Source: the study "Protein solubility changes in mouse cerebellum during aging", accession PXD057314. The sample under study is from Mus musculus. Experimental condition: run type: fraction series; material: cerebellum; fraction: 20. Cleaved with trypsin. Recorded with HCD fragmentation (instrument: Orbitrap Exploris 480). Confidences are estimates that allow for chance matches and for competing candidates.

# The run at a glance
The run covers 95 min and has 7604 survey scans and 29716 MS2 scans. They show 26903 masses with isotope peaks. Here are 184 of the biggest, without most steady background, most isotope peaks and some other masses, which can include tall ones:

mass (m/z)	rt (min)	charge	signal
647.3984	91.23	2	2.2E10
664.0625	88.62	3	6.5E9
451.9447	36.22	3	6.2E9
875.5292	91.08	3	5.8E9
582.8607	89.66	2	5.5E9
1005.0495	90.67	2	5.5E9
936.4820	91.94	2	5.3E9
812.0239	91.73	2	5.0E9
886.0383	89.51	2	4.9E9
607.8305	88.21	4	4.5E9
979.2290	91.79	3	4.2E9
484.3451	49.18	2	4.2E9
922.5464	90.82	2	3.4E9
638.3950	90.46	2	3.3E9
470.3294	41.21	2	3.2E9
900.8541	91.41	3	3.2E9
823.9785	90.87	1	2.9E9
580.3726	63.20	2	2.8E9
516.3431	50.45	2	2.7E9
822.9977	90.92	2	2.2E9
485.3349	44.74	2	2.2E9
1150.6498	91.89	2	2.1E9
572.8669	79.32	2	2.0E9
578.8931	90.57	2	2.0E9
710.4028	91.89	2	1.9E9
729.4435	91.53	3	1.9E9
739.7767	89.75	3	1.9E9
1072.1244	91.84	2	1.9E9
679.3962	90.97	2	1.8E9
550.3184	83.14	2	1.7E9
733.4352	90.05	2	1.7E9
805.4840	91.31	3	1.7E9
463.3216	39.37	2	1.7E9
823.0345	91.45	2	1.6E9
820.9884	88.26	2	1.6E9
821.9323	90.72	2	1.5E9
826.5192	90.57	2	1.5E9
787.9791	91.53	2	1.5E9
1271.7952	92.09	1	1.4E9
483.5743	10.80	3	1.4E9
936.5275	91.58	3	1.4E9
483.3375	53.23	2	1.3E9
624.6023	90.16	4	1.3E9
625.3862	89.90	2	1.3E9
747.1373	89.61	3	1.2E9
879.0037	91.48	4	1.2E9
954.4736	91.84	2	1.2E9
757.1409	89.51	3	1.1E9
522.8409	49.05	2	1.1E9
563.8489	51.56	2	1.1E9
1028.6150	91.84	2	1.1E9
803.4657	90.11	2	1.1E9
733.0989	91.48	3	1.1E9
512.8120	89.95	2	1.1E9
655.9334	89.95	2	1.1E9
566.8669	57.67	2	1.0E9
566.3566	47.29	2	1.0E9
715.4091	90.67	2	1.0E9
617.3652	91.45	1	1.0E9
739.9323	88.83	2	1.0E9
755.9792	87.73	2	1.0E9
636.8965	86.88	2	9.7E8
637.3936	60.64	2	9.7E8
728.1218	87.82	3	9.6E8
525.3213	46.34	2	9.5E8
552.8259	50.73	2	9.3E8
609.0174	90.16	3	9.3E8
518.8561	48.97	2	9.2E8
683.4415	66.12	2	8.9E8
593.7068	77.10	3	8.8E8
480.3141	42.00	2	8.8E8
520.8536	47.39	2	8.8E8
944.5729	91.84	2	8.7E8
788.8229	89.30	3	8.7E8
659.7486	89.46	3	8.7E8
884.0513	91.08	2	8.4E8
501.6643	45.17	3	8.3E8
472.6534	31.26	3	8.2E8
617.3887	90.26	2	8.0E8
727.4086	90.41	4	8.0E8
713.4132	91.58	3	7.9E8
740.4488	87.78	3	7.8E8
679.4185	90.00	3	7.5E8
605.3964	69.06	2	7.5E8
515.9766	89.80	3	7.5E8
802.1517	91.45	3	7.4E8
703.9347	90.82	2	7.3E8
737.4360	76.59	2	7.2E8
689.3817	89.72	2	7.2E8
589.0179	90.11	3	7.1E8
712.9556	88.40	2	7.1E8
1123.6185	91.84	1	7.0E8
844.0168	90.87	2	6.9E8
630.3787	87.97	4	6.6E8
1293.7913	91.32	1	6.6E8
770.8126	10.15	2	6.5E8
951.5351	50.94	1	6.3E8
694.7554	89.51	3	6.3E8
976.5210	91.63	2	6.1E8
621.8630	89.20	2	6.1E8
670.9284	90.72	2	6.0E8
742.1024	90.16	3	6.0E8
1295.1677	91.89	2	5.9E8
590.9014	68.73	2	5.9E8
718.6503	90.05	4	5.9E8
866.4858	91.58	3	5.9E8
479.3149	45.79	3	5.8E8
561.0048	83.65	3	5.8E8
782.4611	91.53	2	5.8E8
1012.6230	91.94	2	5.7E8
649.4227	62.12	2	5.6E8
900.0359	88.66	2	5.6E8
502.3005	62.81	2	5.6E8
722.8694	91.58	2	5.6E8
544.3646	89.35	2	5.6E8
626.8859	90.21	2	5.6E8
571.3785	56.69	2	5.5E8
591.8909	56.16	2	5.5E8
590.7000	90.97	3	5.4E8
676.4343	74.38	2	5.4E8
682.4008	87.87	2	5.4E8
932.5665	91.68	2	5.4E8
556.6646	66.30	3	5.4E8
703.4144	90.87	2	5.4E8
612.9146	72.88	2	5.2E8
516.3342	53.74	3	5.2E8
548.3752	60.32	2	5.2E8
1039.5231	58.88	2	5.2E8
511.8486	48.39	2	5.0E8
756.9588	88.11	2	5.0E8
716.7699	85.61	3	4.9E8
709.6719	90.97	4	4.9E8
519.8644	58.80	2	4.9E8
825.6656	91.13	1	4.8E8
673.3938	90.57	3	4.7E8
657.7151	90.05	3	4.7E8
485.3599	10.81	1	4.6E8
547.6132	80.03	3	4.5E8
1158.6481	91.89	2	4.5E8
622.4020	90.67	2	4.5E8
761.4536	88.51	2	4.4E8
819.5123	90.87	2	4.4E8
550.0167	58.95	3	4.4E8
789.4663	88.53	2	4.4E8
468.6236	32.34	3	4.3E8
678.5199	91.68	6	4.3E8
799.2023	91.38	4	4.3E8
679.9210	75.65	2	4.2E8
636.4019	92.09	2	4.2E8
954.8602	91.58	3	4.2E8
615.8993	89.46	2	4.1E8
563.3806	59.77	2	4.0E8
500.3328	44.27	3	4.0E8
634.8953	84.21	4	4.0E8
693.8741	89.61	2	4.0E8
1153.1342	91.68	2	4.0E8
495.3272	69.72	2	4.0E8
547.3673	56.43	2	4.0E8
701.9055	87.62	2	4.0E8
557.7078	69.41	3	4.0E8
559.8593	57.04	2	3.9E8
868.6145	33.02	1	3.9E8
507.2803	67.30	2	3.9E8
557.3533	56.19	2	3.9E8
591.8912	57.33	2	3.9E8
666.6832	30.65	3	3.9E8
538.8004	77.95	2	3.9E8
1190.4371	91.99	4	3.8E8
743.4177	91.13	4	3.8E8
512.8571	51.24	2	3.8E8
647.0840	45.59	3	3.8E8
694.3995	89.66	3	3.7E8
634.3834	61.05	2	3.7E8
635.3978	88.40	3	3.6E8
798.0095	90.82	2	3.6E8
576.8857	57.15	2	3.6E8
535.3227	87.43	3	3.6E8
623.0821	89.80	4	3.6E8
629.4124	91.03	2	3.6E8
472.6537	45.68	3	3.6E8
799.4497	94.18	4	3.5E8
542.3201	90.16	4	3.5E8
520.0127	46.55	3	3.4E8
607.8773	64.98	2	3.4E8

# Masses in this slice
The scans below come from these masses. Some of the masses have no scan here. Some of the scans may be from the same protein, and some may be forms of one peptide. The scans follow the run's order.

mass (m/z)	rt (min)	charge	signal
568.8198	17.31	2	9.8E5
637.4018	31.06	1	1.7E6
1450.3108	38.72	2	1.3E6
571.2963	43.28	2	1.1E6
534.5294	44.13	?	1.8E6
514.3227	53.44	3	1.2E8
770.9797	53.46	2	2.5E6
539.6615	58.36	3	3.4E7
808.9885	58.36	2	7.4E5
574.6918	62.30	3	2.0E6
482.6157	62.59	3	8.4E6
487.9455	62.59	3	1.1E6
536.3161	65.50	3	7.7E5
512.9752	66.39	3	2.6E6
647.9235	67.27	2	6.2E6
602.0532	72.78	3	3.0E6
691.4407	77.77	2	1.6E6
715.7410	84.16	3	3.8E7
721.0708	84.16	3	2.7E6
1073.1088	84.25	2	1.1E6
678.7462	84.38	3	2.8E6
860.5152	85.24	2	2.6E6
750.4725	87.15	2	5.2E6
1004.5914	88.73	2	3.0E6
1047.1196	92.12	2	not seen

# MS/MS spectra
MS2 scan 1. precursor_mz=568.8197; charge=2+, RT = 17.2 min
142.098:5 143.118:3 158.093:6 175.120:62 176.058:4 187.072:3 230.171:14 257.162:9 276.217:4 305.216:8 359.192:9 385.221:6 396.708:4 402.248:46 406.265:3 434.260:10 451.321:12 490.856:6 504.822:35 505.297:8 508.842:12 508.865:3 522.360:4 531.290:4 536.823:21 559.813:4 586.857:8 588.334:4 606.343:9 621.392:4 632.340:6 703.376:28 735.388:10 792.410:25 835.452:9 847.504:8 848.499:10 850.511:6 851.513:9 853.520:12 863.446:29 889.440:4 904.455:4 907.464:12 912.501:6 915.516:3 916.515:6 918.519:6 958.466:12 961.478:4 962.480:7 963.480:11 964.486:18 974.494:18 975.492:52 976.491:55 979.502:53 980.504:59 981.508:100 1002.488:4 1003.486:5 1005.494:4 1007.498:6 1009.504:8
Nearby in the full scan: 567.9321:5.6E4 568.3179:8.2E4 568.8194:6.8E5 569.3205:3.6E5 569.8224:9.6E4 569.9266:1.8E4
Interpreted peaks: y1-NH3 at 158.093, y1 at 175.120, y2-NH3 at 257.162, whole tag at 305.216, y4-NH3 at 385.221, y4 at 402.248, a1 at 406.265, b1 at 434.260, b2 at 505.297, y5 at 531.290, prec-H2O++ at 559.813, b3-H2O at 588.334, b3 at 606.343, y6 at 632.340, y7 at 703.376, b4 at 735.388, b5 at 792.410, a6 at 835.452, b6 at 863.446
Sequence: (+304.21)-EATEGAVR
Chance of being right: 99%
Competing matches: nothing close
Protein: Trafficking protein particle complex 8 (Trappc8, A0A286YCX6)

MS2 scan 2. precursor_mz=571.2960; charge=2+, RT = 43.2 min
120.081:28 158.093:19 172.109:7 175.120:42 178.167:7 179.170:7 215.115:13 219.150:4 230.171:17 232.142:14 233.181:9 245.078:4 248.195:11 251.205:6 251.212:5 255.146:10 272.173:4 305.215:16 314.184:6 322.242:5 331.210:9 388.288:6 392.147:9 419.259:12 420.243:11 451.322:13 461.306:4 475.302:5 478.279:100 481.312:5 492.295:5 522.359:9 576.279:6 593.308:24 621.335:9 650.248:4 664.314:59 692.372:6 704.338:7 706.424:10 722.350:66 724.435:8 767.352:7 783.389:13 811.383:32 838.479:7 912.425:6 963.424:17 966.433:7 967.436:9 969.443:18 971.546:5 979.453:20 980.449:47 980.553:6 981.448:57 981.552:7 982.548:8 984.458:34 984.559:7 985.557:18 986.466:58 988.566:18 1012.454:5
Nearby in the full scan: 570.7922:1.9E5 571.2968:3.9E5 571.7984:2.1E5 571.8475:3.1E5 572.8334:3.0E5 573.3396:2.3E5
Interpreted peaks: immonium F at 120.081, y1-NH3 at 158.093, y1 at 175.120, y2-NH3 at 215.115, y2 at 232.142, ED internal at 245.078, whole tag at 305.215, y3-NH3 at 314.184, y3 at 331.210, EDF internal at 392.147, b1 at 420.243, y4 at 478.279, y5-NH3 at 576.279, y5 at 593.308, b3 at 664.314, y6-H2O at 704.338, y6 at 722.350, a4 at 783.389, b4 at 811.383
Sequence: (+304.21)-DEDFVGR
Chance of being right: 99%
Competing matches: nothing close
Protein: NEDD4 family-interacting protein 1 (Ndfip1, Q8R0W6)

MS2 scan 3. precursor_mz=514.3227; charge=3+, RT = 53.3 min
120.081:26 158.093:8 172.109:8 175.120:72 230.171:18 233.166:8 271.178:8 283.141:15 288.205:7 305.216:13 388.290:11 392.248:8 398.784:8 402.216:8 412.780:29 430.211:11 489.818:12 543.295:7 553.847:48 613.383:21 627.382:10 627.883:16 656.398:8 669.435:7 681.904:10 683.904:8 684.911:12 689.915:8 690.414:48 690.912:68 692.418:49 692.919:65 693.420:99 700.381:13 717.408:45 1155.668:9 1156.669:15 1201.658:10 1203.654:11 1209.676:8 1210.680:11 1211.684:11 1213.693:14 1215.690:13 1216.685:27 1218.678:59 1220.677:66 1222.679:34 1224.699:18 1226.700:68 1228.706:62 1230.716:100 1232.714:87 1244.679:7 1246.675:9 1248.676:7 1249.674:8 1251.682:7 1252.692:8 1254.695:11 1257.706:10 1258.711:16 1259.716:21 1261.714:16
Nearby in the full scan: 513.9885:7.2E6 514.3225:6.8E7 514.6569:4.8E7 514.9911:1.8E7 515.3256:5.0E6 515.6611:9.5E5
Interpreted peaks: immonium F at 120.081, y1-NH3 at 158.093, y1 at 175.120, y2-NH3 at 271.178, y2 at 288.205, whole tag at 305.216, b1 at 392.248, b2++ at 412.780, b4++ at 489.818, b5++ at 553.847, b6++ at 627.382, y6-NH3 at 700.381, y6 at 717.408
Sequence: (+304.21)-SK(+304.21)PGQFIR
Chance of being right: 99%
Competing matches: nothing close
Protein: Na(+)/H(+) exchange regulatory cofactor NHE-RF1 (Nherf1, P70441)

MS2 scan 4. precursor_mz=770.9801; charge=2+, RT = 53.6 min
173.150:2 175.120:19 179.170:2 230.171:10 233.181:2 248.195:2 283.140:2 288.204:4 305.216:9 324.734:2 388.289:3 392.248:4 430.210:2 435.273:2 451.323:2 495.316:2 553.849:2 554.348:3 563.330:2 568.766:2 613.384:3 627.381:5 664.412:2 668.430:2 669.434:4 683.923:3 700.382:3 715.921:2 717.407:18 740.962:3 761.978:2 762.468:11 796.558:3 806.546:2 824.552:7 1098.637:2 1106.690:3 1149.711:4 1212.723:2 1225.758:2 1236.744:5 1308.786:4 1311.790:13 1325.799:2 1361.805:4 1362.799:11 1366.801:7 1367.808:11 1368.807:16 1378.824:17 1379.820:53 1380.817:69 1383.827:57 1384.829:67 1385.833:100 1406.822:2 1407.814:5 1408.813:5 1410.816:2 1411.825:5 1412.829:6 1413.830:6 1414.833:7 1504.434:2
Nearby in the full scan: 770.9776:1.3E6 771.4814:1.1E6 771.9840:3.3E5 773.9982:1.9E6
Same neutral mass as scan 3, at another charge and at about the same time. The peaks in common include scan 3's b1, b5++, b6++, y1, y2 and y6.
Interpreted peaks: y1 at 175.120, y2 at 288.204, whole tag at 305.216, b1 at 392.248, y3 at 435.273, b5++ at 553.849, b5++ isotope at 554.348, y4 at 563.330, b6++ at 627.381, b7++ at 683.923, y6-NH3 at 700.382, y6 at 717.407, prec-H2O++ at 761.978, prec-NH3++ at 762.468, a2 at 796.558, b2-H2O at 806.546, b2 at 824.552, b5 at 1106.690, y7 at 1149.711
Sequence: (+304.21)-SK(+304.21)PGQFIR
Chance of being right: 99%
Competing matches: nothing close
Protein: Na(+)/H(+) exchange regulatory cofactor NHE-RF1 (Nherf1, P70441)

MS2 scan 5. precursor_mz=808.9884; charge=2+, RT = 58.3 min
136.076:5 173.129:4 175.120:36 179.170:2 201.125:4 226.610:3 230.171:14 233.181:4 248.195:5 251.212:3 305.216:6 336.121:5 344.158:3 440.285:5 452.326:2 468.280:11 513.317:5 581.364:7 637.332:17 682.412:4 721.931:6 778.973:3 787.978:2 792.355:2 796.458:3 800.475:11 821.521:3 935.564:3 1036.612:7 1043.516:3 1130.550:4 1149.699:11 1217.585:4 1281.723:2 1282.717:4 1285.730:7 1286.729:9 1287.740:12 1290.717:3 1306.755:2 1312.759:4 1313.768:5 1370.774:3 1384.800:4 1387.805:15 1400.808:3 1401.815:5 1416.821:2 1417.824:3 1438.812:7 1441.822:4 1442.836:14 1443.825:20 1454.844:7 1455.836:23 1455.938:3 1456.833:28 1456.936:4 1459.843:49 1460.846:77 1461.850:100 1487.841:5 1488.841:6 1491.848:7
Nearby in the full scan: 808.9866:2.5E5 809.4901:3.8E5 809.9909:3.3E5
Interpreted peaks: immonium Y at 136.076, y1 at 175.120, whole tag at 305.216, a1 at 440.285, b1 at 468.280, b2 at 581.364, b3 at 682.412, b7++ at 721.931, b4 at 796.458, prec-NH3++ at 800.475, y4 at 821.521, y5 at 935.564, y6 at 1036.612, y7 at 1149.699
Sequence: (+304.21)-YLTNK(+304.21)VDR
Chance of being right: 95%
Competing matches: nothing close
Protein: Phosphoribosylformylglycinamidine synthase (Pfas, Q5SUR0)

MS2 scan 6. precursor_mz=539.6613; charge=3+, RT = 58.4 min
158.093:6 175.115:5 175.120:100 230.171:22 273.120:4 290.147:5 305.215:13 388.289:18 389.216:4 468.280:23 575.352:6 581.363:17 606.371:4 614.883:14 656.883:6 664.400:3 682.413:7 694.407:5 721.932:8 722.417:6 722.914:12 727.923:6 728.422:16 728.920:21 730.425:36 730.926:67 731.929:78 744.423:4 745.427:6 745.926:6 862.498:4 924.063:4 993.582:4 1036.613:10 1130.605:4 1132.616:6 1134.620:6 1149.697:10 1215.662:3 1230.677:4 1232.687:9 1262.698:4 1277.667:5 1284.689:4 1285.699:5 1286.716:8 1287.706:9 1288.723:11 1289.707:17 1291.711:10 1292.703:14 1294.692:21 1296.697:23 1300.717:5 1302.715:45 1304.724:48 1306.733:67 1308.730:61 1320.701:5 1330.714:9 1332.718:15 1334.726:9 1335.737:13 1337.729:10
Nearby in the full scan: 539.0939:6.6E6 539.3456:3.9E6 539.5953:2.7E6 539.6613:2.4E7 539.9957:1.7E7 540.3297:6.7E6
The same neutral mass as scan 5, in a different charge state and at about the same time. Shared peaks include that scan's b1, b2, b3, b7++, y1, y6 and y7.
Interpreted peaks: y1-NH3 at 158.093, y1 at 175.120, y2-NH3 at 273.120, y2 at 290.147, whole tag at 305.215, y3 at 389.216, b1 at 468.280, y7++ at 575.352, b2 at 581.363, b5-NH3++ at 606.371, b5++ at 614.883, b3-H2O at 664.400, b3 at 682.413, b7++ at 721.932, y6 at 1036.613, y7 at 1149.697
Sequence: (+304.21)-YLTNK(+304.21)VDR
Chance of being right: 99%
Competing matches: nothing close
Protein: Phosphoribosylformylglycinamidine synthase (Pfas, Q5SUR0)

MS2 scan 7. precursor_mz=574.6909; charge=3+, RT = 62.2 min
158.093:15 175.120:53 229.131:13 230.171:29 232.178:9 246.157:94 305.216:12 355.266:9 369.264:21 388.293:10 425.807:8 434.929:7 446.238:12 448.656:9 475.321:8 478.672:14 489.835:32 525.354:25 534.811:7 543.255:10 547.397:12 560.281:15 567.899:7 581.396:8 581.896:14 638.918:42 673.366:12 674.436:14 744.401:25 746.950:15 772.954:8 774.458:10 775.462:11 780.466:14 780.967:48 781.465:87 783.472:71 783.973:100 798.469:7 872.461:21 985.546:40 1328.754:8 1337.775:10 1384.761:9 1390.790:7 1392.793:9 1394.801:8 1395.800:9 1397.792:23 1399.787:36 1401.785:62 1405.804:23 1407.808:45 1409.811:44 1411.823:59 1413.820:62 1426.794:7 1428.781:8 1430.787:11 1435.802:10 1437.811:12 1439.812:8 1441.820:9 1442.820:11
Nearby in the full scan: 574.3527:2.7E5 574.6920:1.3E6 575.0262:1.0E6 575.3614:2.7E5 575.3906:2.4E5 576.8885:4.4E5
Interpreted peaks: y1-NH3 at 158.093, y1 at 175.120, y2-NH3 at 229.131, y2 at 246.157, whole tag at 305.216, b1++ at 369.264, b2++ at 425.807, y4 at 446.238, b3++ at 489.835, b4++ at 525.354, y5-NH3 at 543.255, y5 at 560.281, b5++ at 581.896, b6++ at 638.918, y6 at 673.366, b7++ at 674.436, y7 at 744.401, y8 at 872.461, y9 at 985.546
Sequence: (+304.21)-K(+304.21)LQALNAEAR
Chance of being right: 99%
Competing matches: nothing close
Protein: Up-regulator of cell proliferation (Urgcp, Q5NCI0)

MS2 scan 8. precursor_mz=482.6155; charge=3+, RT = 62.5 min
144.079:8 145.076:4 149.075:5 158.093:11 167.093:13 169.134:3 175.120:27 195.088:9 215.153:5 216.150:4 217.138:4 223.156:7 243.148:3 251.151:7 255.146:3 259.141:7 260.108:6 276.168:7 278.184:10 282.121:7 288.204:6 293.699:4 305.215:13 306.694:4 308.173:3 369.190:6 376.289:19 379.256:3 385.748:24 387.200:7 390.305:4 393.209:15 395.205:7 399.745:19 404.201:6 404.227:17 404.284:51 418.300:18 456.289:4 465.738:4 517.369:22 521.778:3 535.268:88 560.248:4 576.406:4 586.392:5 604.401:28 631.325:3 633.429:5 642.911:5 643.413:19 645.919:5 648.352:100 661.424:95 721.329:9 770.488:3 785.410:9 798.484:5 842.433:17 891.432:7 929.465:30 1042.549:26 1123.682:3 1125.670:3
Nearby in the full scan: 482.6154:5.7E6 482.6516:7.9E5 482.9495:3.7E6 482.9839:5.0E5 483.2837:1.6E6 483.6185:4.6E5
Interpreted peaks: y1-NH3 at 158.093, GH-CO internal at 167.093, y1 at 175.120, GH internal at 195.088, HL-CO internal at 223.156, HL internal at 251.151, y2-NH3 at 259.141, MQ internal at 260.108, y2 at 276.168, SGH internal at 282.121, whole tag at 305.215, GHL internal at 308.173, a1 at 376.289, y3-NH3 at 387.200, y6++ at 393.209, LSGH internal at 395.205, b5++ at 399.745, y3 at 404.227, b1 at 404.284, b6++ at 456.289, b2 at 517.369, y9++ at 521.778, y4 at 535.268, a3 at 576.406, b3-H2O at 586.392, b3 at 604.401, y5-NH3 at 631.325, a4 at 633.429, b4-H2O at 643.413, y5 at 648.352, b4 at 661.424, a5 at 770.488, y6 at 785.410, b5 at 798.484, y7 at 842.433, y8 at 929.465, y9 at 1042.549
Sequence: (+304.21)-VLSGHLMQTR
Chance of being right: 99%
Competing matches: nothing close
Protein: Zinc finger CCCH domain-containing protein 14 (Zc3h14, Q8BJ05)

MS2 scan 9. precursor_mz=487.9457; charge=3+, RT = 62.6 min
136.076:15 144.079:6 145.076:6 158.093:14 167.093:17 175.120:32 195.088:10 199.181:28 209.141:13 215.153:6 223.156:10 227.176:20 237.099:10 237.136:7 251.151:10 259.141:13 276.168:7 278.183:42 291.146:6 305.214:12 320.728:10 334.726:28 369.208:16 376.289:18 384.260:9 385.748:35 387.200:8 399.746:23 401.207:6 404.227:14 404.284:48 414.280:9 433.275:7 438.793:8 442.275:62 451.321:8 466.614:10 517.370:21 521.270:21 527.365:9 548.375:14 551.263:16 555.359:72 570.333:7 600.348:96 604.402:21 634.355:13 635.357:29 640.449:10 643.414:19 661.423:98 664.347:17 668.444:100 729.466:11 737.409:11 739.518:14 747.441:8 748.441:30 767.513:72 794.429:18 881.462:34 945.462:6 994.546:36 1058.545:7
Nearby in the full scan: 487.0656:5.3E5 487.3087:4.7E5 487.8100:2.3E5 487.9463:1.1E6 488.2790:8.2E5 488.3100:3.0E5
Against scan 8, the neutral mass is about 15.99 Da heavier. Shared peaks include scan 8's b1, b2, b3, b4, b5++, y1, y2 and y3. Shifted by that mass, divided by the ion's charge: that scan's y4 to 551.263, y5 to 664.347, y6++ to 401.207, y8 to 945.462, y9 to 1058.545.
Interpreted peaks: y1-NH3 at 158.093, y1 at 175.120, y2-NH3 at 259.141, y2 at 276.168, whole tag at 305.214, y6-CH4SO++ at 369.208, a1 at 376.289, y3-NH3 at 387.200, b5++ at 399.746, y6++ at 401.207, y3 at 404.227, b1 at 404.284, prec-CH4SO+++ at 466.614, b2 at 517.370, y4 at 551.263, y5-CH4SO at 600.348, b3 at 604.402, b9-H2O++ at 635.357, b4-H2O at 643.414, b4 at 661.423, y5 at 664.347, y6-CH4SO at 737.409, y7-CH4SO at 794.429, y8-CH4SO at 881.462, y8 at 945.462, y9-CH4SO at 994.546, y9 at 1058.545
Sequence: (+304.21)-VLSGHLM(+15.99)QTR
Chance of being right: 99%
Competing matches: nothing close
Protein: Zinc finger CCCH domain-containing protein 14 (Zc3h14, Q8BJ05)

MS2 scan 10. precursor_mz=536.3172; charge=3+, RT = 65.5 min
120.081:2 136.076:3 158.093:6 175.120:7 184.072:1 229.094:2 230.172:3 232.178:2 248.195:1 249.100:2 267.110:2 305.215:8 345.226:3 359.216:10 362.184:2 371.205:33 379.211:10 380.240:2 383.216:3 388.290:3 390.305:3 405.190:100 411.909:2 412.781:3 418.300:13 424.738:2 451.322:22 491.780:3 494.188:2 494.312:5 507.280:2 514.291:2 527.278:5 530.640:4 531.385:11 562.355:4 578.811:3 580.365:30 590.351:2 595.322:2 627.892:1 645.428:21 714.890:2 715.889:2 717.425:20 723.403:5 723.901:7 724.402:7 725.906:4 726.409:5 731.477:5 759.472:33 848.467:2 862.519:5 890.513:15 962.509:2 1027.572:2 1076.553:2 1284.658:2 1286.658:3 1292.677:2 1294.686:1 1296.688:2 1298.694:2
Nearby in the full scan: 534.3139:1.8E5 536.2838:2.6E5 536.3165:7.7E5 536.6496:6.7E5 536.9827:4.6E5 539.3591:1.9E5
Interpreted peaks: NN internal at 229.094, HE-H2O internal at 249.100, HE internal at 267.110, whole tag at 305.215, y3++ at 359.216, a1 at 390.305, b1 at 418.300, y4++ at 424.738, y1 at 451.322, b6++ at 514.291, prec-NH3+++ at 530.640, b2 at 531.385, y2-H2O at 562.355, b7++ at 578.811, y2 at 580.365, y7++ at 595.322, b3 at 645.428, y3 at 717.425, a4 at 731.477, b4 at 759.472, y4 at 848.467, a5 at 862.519, b5 at 890.513, y5 at 962.509, b6 at 1027.572, y6 at 1076.553
Sequence: (+304.21)-LLNNMHEK(+304.21)
Chance of being right: 99%
Competing matches: nothing close
Protein: Histone-lysine N-methyltransferase, H3 lysine-36 specific (Nsd1, O88491)

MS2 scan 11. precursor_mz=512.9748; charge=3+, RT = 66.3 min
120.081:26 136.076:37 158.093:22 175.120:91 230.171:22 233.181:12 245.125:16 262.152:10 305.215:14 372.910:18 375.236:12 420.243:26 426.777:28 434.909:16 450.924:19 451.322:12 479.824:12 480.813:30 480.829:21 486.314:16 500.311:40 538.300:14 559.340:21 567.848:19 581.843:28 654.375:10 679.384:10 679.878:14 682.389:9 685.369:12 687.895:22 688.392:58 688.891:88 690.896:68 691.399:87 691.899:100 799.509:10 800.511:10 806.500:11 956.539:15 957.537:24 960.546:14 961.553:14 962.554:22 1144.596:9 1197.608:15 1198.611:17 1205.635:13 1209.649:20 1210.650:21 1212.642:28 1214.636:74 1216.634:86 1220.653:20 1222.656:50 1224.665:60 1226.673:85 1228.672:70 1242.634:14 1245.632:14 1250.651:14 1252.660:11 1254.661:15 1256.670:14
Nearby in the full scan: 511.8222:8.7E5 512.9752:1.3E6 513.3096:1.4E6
Interpreted peaks: immonium F at 120.081, immonium Y at 136.076, y1-NH3 at 158.093, y1 at 175.120, y2-NH3 at 245.125, y2 at 262.152, whole tag at 305.215, y3 at 375.236, b1 at 420.243, b2++ at 426.777, b3++ at 500.311, y4 at 538.300, y6++ at 559.340, b4++ at 581.843, y5 at 685.369
Sequence: (+304.21)-DK(+304.21)FYLSR
Chance of being right: 50%
Competing matches: (+304.21)-DK(+304.21)FYISR, probability 50%
Protein: Protein unc-79 homolog (Unc79, Q0KK59) (or a close relative)

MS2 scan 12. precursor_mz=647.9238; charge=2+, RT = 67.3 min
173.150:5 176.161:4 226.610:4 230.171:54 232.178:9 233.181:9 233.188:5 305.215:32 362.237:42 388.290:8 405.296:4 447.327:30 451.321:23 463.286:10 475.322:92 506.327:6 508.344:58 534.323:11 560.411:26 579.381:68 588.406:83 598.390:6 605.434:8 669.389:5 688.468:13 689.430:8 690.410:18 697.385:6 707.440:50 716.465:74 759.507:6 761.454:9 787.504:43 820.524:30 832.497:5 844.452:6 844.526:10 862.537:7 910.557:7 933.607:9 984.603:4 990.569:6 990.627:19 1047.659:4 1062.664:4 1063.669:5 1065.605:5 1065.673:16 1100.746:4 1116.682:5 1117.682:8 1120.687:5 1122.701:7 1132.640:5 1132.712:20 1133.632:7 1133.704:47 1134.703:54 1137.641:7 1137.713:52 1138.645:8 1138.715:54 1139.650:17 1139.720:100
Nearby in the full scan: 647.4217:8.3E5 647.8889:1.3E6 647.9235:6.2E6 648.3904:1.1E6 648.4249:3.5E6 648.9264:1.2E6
Interpreted peaks: whole tag at 305.215, b1 at 362.237, a2 at 447.327, y1 at 451.321, b2 at 475.322, y2 at 508.344, a3 at 560.411, y3 at 579.381, b3 at 588.406, a4 at 688.468, y4-H2O at 689.430, y4-NH3 at 690.410, y4 at 707.440, b4 at 716.465, a5 at 759.507, b5 at 787.504, y5 at 820.524, b6 at 844.526, y6 at 933.607
Sequence: (+304.21)-GLIQAGK(+304.21)
Chance of being right: 99%
Competing matches: nothing close
Protein: Pyrroline-5-carboxylate reductase 3 (Pycr3, Q9DCC4)

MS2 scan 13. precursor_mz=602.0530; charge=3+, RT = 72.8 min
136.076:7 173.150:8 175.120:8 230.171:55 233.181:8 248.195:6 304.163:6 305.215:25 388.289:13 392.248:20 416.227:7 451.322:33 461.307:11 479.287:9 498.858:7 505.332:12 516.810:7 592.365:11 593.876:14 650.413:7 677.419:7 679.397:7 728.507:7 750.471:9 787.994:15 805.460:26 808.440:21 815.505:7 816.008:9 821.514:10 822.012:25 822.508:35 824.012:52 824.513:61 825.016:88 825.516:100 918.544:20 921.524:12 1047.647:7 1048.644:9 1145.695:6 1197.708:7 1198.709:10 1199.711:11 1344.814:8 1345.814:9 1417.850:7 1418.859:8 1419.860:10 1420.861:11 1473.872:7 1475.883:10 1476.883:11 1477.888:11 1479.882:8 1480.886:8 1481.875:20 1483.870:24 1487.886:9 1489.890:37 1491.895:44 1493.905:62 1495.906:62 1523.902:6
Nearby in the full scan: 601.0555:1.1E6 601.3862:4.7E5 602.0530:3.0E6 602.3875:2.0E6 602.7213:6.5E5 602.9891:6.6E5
Interpreted peaks: whole tag at 305.215, b1 at 392.248, y1 at 451.322, y3++ at 498.858, b2 at 505.332, b3 at 592.365, y6++ at 650.413, b7++ at 677.419, b4 at 679.397, b5 at 808.440, b6 at 921.524
Sequence: (+304.21)-SLSSELK(+304.21)K(+304.21)
Chance of being right: 90%
Competing matches: nothing close
Protein: Trafficking protein particle complex 8 (Trappc8, A0A286YCX6)

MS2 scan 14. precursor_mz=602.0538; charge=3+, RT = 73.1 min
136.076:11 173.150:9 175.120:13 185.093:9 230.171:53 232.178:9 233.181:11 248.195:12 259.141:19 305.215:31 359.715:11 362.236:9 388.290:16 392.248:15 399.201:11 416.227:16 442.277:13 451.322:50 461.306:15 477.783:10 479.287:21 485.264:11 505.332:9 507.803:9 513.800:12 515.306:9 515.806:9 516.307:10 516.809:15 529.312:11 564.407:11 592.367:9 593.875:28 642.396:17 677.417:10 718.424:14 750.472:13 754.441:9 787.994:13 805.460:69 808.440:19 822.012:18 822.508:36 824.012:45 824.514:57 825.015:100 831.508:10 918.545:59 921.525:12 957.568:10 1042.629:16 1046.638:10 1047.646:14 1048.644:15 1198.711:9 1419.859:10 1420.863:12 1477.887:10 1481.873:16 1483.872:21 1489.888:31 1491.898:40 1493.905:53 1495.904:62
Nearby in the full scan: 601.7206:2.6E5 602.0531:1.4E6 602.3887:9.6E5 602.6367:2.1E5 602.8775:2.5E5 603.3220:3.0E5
The same precursor as scan 13 and at about the same time. Recurring here: that scan's b1, b2, b3, b5, b6, b7++ and y1.
Interpreted peaks: whole tag at 305.215, b1 at 392.248, y1 at 451.322, b2 at 505.332, b3 at 592.367, b7++ at 677.417, b5 at 808.440, b6 at 921.525
Sequence: (+304.21)-SLSSELK(+304.21)K(+304.21)
Chance of being right: 90%
Competing matches: nothing close
Protein: Trafficking protein particle complex 8 (Trappc8, A0A286YCX6)

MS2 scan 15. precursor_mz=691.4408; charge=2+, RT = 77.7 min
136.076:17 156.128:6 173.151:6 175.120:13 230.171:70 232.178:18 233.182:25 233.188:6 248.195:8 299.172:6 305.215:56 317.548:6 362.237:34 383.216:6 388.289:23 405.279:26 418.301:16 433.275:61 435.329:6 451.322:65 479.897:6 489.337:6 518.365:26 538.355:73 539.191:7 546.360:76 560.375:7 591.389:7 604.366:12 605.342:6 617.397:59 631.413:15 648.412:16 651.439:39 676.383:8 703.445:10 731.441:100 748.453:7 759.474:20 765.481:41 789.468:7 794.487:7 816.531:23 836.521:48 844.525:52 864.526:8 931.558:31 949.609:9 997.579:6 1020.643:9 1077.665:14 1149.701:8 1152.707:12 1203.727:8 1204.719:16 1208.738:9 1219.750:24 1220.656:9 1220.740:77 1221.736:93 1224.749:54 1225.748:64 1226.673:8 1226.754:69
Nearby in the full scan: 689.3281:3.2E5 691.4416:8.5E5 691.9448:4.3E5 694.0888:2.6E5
Interpreted peaks: LAN internal at 299.172, whole tag at 305.215, b1 at 362.237, a2 at 405.279, b2 at 433.275, y1 at 451.322, a3 at 518.365, y2 at 538.355, b3 at 546.360, b4 at 617.397, y3 at 651.439, a5 at 703.445, b5 at 731.441, y4-NH3 at 748.453, y4 at 765.481, a6 at 816.531, y5 at 836.521, b6 at 844.525, b7 at 931.558, y6 at 949.609, y7 at 1020.643
Sequence: (+304.21)-GALANLSK(+304.21)
Chance of being right: 99%
Competing matches: nothing close
Protein: Transcription factor IIIB 90 kDa subunit (Brf1, Q8CFK2)

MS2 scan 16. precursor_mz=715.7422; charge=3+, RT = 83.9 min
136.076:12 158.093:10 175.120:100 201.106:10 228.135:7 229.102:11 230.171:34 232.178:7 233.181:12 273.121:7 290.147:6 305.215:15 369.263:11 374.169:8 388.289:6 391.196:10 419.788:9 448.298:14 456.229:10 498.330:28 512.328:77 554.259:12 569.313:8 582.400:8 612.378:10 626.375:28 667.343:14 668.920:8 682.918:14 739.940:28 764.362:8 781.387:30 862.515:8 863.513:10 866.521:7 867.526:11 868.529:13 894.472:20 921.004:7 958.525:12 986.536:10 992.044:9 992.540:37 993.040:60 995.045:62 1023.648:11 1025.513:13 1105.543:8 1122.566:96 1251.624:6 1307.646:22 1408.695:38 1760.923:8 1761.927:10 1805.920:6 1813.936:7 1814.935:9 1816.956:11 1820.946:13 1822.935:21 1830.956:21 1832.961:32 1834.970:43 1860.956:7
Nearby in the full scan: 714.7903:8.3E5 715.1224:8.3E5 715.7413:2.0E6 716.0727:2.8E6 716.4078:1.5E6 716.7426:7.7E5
Interpreted peaks: immonium Y at 136.076, y1-NH3 at 158.093, y1 at 175.120, PM-CO internal at 201.106, IN internal at 228.135, PM internal at 229.102, y2-NH3 at 273.121, y2 at 290.147, whole tag at 305.215, b1++ at 369.263, y3-NH3 at 374.169, y3 at 391.196, b2++ at 419.788, b3++ at 448.298, PMIN internal at 456.229, b4++ at 512.328, y4 at 554.259, PMINL internal at 569.313, b6++ at 626.375, y5 at 667.343, b7++ at 682.918, b8++ at 739.940, y6-NH3 at 764.362, y6 at 781.387, y7 at 894.472, b4 at 1023.648, y8 at 1025.513, y9-NH3 at 1105.543, y9 at 1122.566, y11 at 1307.646, y12 at 1408.695
Sequence: (+304.21)-K(+304.21)TGQPMINLYTDR
Chance of being right: 99%
Competing matches: nothing close
Protein: RNA-binding protein FUS (Fus, P56959)

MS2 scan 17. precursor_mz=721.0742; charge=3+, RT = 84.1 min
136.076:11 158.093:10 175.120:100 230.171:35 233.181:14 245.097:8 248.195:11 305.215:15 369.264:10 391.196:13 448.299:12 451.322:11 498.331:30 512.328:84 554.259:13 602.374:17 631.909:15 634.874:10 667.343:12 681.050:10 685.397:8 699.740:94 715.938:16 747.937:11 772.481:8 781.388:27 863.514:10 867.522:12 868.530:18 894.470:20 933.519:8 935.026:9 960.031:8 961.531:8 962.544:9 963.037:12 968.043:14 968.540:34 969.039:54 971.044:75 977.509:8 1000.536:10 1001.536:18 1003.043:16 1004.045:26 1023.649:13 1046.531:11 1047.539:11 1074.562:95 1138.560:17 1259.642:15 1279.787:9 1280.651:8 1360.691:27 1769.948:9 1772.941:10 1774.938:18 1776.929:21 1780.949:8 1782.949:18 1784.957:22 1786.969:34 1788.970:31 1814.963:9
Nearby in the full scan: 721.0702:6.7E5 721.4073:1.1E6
Relative to scan 16, the neutral mass is about 16.00 Da heavier. Recurring here: scan 16's b4, b4++, y1, y3, y4, y5, y6 and y7. Moved by the same mass, divided by the ion's charge: scan 16's b8++ to 747.937, y9 to 1138.560.
Interpreted peaks: immonium Y at 136.076, y1-NH3 at 158.093, y1 at 175.120, whole tag at 305.215, b1++ at 369.264, y3 at 391.196, b3++ at 448.299, b4++ at 512.328, y4 at 554.259, y5 at 667.343, prec-CH4SO+++ at 699.740, b8++ at 747.937, y6 at 781.388, y7 at 894.470, y8-CH4SO at 977.509, b4 at 1023.649, y9-CH4SO at 1074.562, y9 at 1138.560, y11-CH4SO at 1259.642, y12-CH4SO at 1360.691
Sequence: (+304.21)-K(+304.21)TGQPM(+15.99)INLYTDR
Chance of being right: 99%
Competing matches: nothing close
Protein: RNA-binding protein FUS (Fus, P56959)

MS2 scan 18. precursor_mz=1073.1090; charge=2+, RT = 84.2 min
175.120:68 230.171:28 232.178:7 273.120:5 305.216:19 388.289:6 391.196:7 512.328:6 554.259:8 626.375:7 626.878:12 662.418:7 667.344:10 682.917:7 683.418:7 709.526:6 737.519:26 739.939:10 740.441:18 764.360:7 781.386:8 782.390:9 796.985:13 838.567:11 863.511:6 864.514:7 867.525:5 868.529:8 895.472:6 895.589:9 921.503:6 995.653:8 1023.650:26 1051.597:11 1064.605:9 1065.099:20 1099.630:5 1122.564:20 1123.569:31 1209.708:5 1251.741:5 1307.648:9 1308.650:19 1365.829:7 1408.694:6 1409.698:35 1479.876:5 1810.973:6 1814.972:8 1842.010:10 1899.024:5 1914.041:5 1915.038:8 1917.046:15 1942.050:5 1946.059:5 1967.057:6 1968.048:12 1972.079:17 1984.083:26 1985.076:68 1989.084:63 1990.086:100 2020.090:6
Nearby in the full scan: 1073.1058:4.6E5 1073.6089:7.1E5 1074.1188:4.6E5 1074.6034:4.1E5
Same neutral mass as scan 16, at another charge and at about the same time. Recurring here: scan 16's y1, y3, y4, y5, y6, y9, y11 and y12.
Interpreted peaks: y1 at 175.120, y2-NH3 at 273.120, whole tag at 305.216, y3 at 391.196, y4 at 554.259, b6++ at 626.375, y5 at 667.344, b7++ at 682.917, b7++ isotope at 683.418, a1 at 709.526, b1 at 737.519, b8++ at 739.939, b8++ isotope at 740.441, y6-NH3 at 764.360, y6 at 781.386, b2 at 838.567, b3 at 895.589, a4 at 995.653, b4 at 1023.650, y9 at 1122.564, b6 at 1251.741, y11 at 1307.648, y12 at 1408.694
Sequence: (+304.21)-K(+304.21)TGQPMINLYTDR
Chance of being right: 99%
Competing matches: nothing close
Protein: RNA-binding protein FUS (Fus, P56959)

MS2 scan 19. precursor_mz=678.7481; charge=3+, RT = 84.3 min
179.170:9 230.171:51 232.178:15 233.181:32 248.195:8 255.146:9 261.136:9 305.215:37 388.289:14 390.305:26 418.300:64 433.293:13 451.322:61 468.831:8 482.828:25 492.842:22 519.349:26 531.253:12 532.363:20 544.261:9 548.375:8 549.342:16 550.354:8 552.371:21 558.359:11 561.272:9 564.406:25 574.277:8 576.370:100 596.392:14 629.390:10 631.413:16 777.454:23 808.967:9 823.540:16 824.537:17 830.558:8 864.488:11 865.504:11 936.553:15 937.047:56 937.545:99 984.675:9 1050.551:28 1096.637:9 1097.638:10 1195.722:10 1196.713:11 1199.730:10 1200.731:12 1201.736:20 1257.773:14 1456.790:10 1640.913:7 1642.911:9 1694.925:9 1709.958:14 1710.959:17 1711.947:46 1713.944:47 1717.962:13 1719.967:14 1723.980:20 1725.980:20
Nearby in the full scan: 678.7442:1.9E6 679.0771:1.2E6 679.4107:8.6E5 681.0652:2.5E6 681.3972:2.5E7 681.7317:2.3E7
Interpreted peaks: whole tag at 305.215, a1 at 390.305, b1 at 418.300, y1 at 451.322, y3++ at 492.842, b2 at 549.342, y4++ at 550.354, y2 at 552.371, y6++ at 629.390, b4 at 777.454, y9++ at 808.967, b5 at 864.488, y3 at 984.675, b7 at 1050.551, y6 at 1257.773
Sequence: (+304.21)-LMEVSADK(+304.21)TK(+304.21)
Chance of being right: 90%
Competing matches: nothing close
Protein: Lupus La protein homolog (Ssb, P32067)

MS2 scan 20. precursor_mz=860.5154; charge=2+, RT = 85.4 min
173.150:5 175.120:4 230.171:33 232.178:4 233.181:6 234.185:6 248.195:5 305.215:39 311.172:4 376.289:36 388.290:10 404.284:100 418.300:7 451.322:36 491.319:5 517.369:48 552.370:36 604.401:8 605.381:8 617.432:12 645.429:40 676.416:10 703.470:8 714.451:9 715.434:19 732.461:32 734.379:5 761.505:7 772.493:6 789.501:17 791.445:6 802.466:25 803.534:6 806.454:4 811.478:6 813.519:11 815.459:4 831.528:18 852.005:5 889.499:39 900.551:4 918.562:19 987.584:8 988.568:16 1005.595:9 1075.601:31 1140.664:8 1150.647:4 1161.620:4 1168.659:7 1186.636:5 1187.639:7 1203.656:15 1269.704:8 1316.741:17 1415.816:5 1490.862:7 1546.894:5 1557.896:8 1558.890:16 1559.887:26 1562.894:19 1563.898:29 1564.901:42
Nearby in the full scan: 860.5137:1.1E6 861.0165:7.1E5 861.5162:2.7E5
Interpreted peaks: whole tag at 305.215, a1 at 376.289, b1 at 404.284, y1 at 451.322, b2 at 517.369, y2 at 552.370, a3 at 617.432, b3 at 645.429, b4-H2O at 714.451, y3 at 715.434, b4 at 732.461, y4 at 802.466, a5 at 803.534, b5-H2O at 813.519, b5 at 831.528, prec-NH3++ at 852.005, y5 at 889.499, b6-H2O at 900.551, b6 at 918.562, b7-H2O at 987.584, y6 at 988.568, b7 at 1005.595, y7 at 1075.601, a8 at 1140.664, b8-H2O at 1150.647, b8 at 1168.659, y8-NH3 at 1186.636, y8-NH3 isotope at 1187.639, y8 at 1203.656, b9 at 1269.704, y9 at 1316.741
Sequence: (+304.21)-VIQSVSSYTK(+304.21)
Chance of being right: 99%
Competing matches: nothing close
Protein: Auxilin (Dnajc6, Q80TZ3)

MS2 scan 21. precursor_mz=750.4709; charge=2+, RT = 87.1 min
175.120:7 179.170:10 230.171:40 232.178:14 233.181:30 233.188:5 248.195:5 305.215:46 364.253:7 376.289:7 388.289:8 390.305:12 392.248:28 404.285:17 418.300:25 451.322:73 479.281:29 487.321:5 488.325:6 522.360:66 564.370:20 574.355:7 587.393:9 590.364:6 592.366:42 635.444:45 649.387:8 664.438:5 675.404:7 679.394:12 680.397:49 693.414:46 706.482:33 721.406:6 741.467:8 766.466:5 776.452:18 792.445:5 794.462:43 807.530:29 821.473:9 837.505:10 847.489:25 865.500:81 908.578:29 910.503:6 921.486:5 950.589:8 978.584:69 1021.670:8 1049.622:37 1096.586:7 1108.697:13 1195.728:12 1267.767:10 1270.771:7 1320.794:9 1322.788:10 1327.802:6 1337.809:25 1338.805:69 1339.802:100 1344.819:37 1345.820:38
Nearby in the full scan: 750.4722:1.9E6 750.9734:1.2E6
Interpreted peaks: whole tag at 305.215, a1 at 364.253, b1 at 392.248, y1 at 451.322, b2 at 479.281, y2 at 522.360, a3 at 564.370, b3-H2O at 574.355, b3 at 592.366, y3 at 635.444, b4-H2O at 675.404, b4 at 693.414, y4 at 706.482, prec-H2O++ at 741.467, a5 at 766.466, b5-H2O at 776.452, b5 at 794.462, y5 at 807.530, a6 at 837.505, b6-H2O at 847.489, b6 at 865.500, y6 at 908.578, a7 at 950.589, b7 at 978.584, y7 at 1021.670, b8 at 1049.622, y8 at 1108.697
Sequence: (+304.21)-SSLTTALAK(+304.21)
Chance of being right: 99%
Competing matches: nothing close
Protein: RIKEN cDNA D430041D05 gene (D430041D05Rik, A0A2R8VKG2)

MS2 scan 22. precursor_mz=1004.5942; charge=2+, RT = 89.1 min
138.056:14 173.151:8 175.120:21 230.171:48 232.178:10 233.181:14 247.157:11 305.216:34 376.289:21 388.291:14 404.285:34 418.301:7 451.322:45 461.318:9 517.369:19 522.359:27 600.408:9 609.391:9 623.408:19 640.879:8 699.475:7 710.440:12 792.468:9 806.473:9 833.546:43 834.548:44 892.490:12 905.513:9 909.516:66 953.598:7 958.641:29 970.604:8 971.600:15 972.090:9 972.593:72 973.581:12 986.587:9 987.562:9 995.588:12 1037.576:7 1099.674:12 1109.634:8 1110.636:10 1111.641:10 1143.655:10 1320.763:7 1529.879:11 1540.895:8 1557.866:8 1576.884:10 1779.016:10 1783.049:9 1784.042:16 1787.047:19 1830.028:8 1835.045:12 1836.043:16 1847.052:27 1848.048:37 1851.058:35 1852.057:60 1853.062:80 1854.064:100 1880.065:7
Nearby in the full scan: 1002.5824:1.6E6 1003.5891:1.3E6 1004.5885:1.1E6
Interpreted peaks: whole tag at 305.216, y1 at 451.322, b1 at 461.318, y2 at 522.359, y3 at 609.391, b8-H2O++ at 640.879, y4 at 710.440, b5-NH3 at 892.490, b5 at 909.516, y6 at 986.587, prec-H2O++ at 995.588, y7 at 1099.674, a11 at 1529.879, b11 at 1557.866
Sequence: (+304.21)-RIYGDIIYTSAK(+304.21)
Chance of being right: 99%
Competing matches: nothing close
Protein: Succinate-semialdehyde dehydrogenase, mitochondrial (Aldh5a1, Q8BWF0)

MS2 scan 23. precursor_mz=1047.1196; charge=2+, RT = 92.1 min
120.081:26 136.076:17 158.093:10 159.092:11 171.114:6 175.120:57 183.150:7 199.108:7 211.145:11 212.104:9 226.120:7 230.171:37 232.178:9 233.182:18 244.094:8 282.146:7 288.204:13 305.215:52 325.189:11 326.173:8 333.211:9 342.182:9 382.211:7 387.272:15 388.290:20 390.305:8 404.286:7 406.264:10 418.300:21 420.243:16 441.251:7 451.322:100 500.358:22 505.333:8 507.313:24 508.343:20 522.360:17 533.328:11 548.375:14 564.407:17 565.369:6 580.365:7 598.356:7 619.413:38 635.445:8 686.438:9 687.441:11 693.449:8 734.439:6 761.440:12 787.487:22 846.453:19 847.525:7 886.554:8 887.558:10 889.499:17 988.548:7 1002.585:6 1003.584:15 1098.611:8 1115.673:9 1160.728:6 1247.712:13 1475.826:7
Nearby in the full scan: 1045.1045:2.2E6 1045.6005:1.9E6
Interpreted peaks: whole tag at 305.215, LDP internal at 326.173, b1 at 420.243, y1 at 451.322, a2 at 505.333, y2 at 522.360, b2 at 533.328, y3 at 619.413, y4 at 734.439, b4 at 761.440, y5 at 847.525, b5 at 889.499, b6 at 1002.585, b7 at 1115.673
Sequence: (+304.21)-DLLDQILMLDPAK(+304.21)
Chance of being right: 99%
Competing matches: nothing close
Protein: Serine/threonine-protein kinase PRP4 homolog (Prp4k, Q61136)

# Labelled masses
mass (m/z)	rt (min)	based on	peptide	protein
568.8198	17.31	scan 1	(+304.21)-EATEGAVR	Trappc8
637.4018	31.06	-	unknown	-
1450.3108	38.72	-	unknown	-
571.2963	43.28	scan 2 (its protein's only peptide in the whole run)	(+304.21)-DEDFVGR	Ndfip1 (rests on one peptide)
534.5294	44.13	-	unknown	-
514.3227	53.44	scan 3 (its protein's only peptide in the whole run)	(+304.21)-SK(+304.21)PGQFIR	Nherf1 (rests on one peptide)
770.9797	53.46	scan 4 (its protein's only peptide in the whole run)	(+304.21)-SK(+304.21)PGQFIR	Nherf1 (rests on one peptide)
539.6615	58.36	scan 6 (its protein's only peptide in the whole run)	(+304.21)-YLTNK(+304.21)VDR	Pfas (rests on one peptide)
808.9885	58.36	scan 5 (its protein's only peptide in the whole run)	(+304.21)-YLTNK(+304.21)VDR	Pfas (rests on one peptide)
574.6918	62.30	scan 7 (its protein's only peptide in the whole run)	(+304.21)-K(+304.21)LQALNAEAR	Urgcp (rests on one peptide)
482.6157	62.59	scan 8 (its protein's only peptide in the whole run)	(+304.21)-VLSGHLMQTR	Zc3h14 (rests on one peptide)
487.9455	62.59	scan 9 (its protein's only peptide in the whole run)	(+304.21)-VLSGHLM(+15.99)QTR	Zc3h14 (rests on one peptide)
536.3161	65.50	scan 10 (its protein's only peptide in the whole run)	(+304.21)-LLNNMHEK(+304.21)	Nsd1 (rests on one peptide)
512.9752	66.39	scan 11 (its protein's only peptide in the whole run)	(+304.21)-DK(+304.21)FYLSR (I or L uncertain)	Unc79 (or a close relative) (rests on one peptide)
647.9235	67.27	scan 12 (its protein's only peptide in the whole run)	(+304.21)-GLIQAGK(+304.21)	Pycr3 (rests on one peptide)
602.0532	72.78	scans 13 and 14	(+304.21)-SLSSELK(+304.21)K(+304.21)	Trappc8
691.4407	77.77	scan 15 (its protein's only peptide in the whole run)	(+304.21)-GALANLSK(+304.21)	Brf1 (rests on one peptide)
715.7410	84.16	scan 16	(+304.21)-K(+304.21)TGQPMINLYTDR	Fus
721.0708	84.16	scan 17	(+304.21)-K(+304.21)TGQPM(+15.99)INLYTDR	Fus
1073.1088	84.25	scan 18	(+304.21)-K(+304.21)TGQPMINLYTDR	Fus
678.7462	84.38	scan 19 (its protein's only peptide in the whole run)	(+304.21)-LMEVSADK(+304.21)TK(+304.21)	Ssb (rests on one peptide)
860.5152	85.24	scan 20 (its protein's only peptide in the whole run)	(+304.21)-VIQSVSSYTK(+304.21)	Dnajc6 (rests on one peptide)
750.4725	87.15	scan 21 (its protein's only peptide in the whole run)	(+304.21)-SSLTTALAK(+304.21)	RIKEN cDNA D430041D05 gene (A0A2R8VKG2) (rests on one peptide)
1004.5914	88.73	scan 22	(+304.21)-RIYGDIIYTSAK(+304.21)	Aldh5a1
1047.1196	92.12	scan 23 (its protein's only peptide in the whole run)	(+304.21)-DLLDQILMLDPAK(+304.21)	Prp4k (rests on one peptide)

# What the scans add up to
- Scans 1, 13 and 14: 2 peptides of Trafficking protein particle complex 8 (Trappc8, A0A286YCX6). These scans cover residues 1202-1209 and 1223-1230 of its 1437 residues.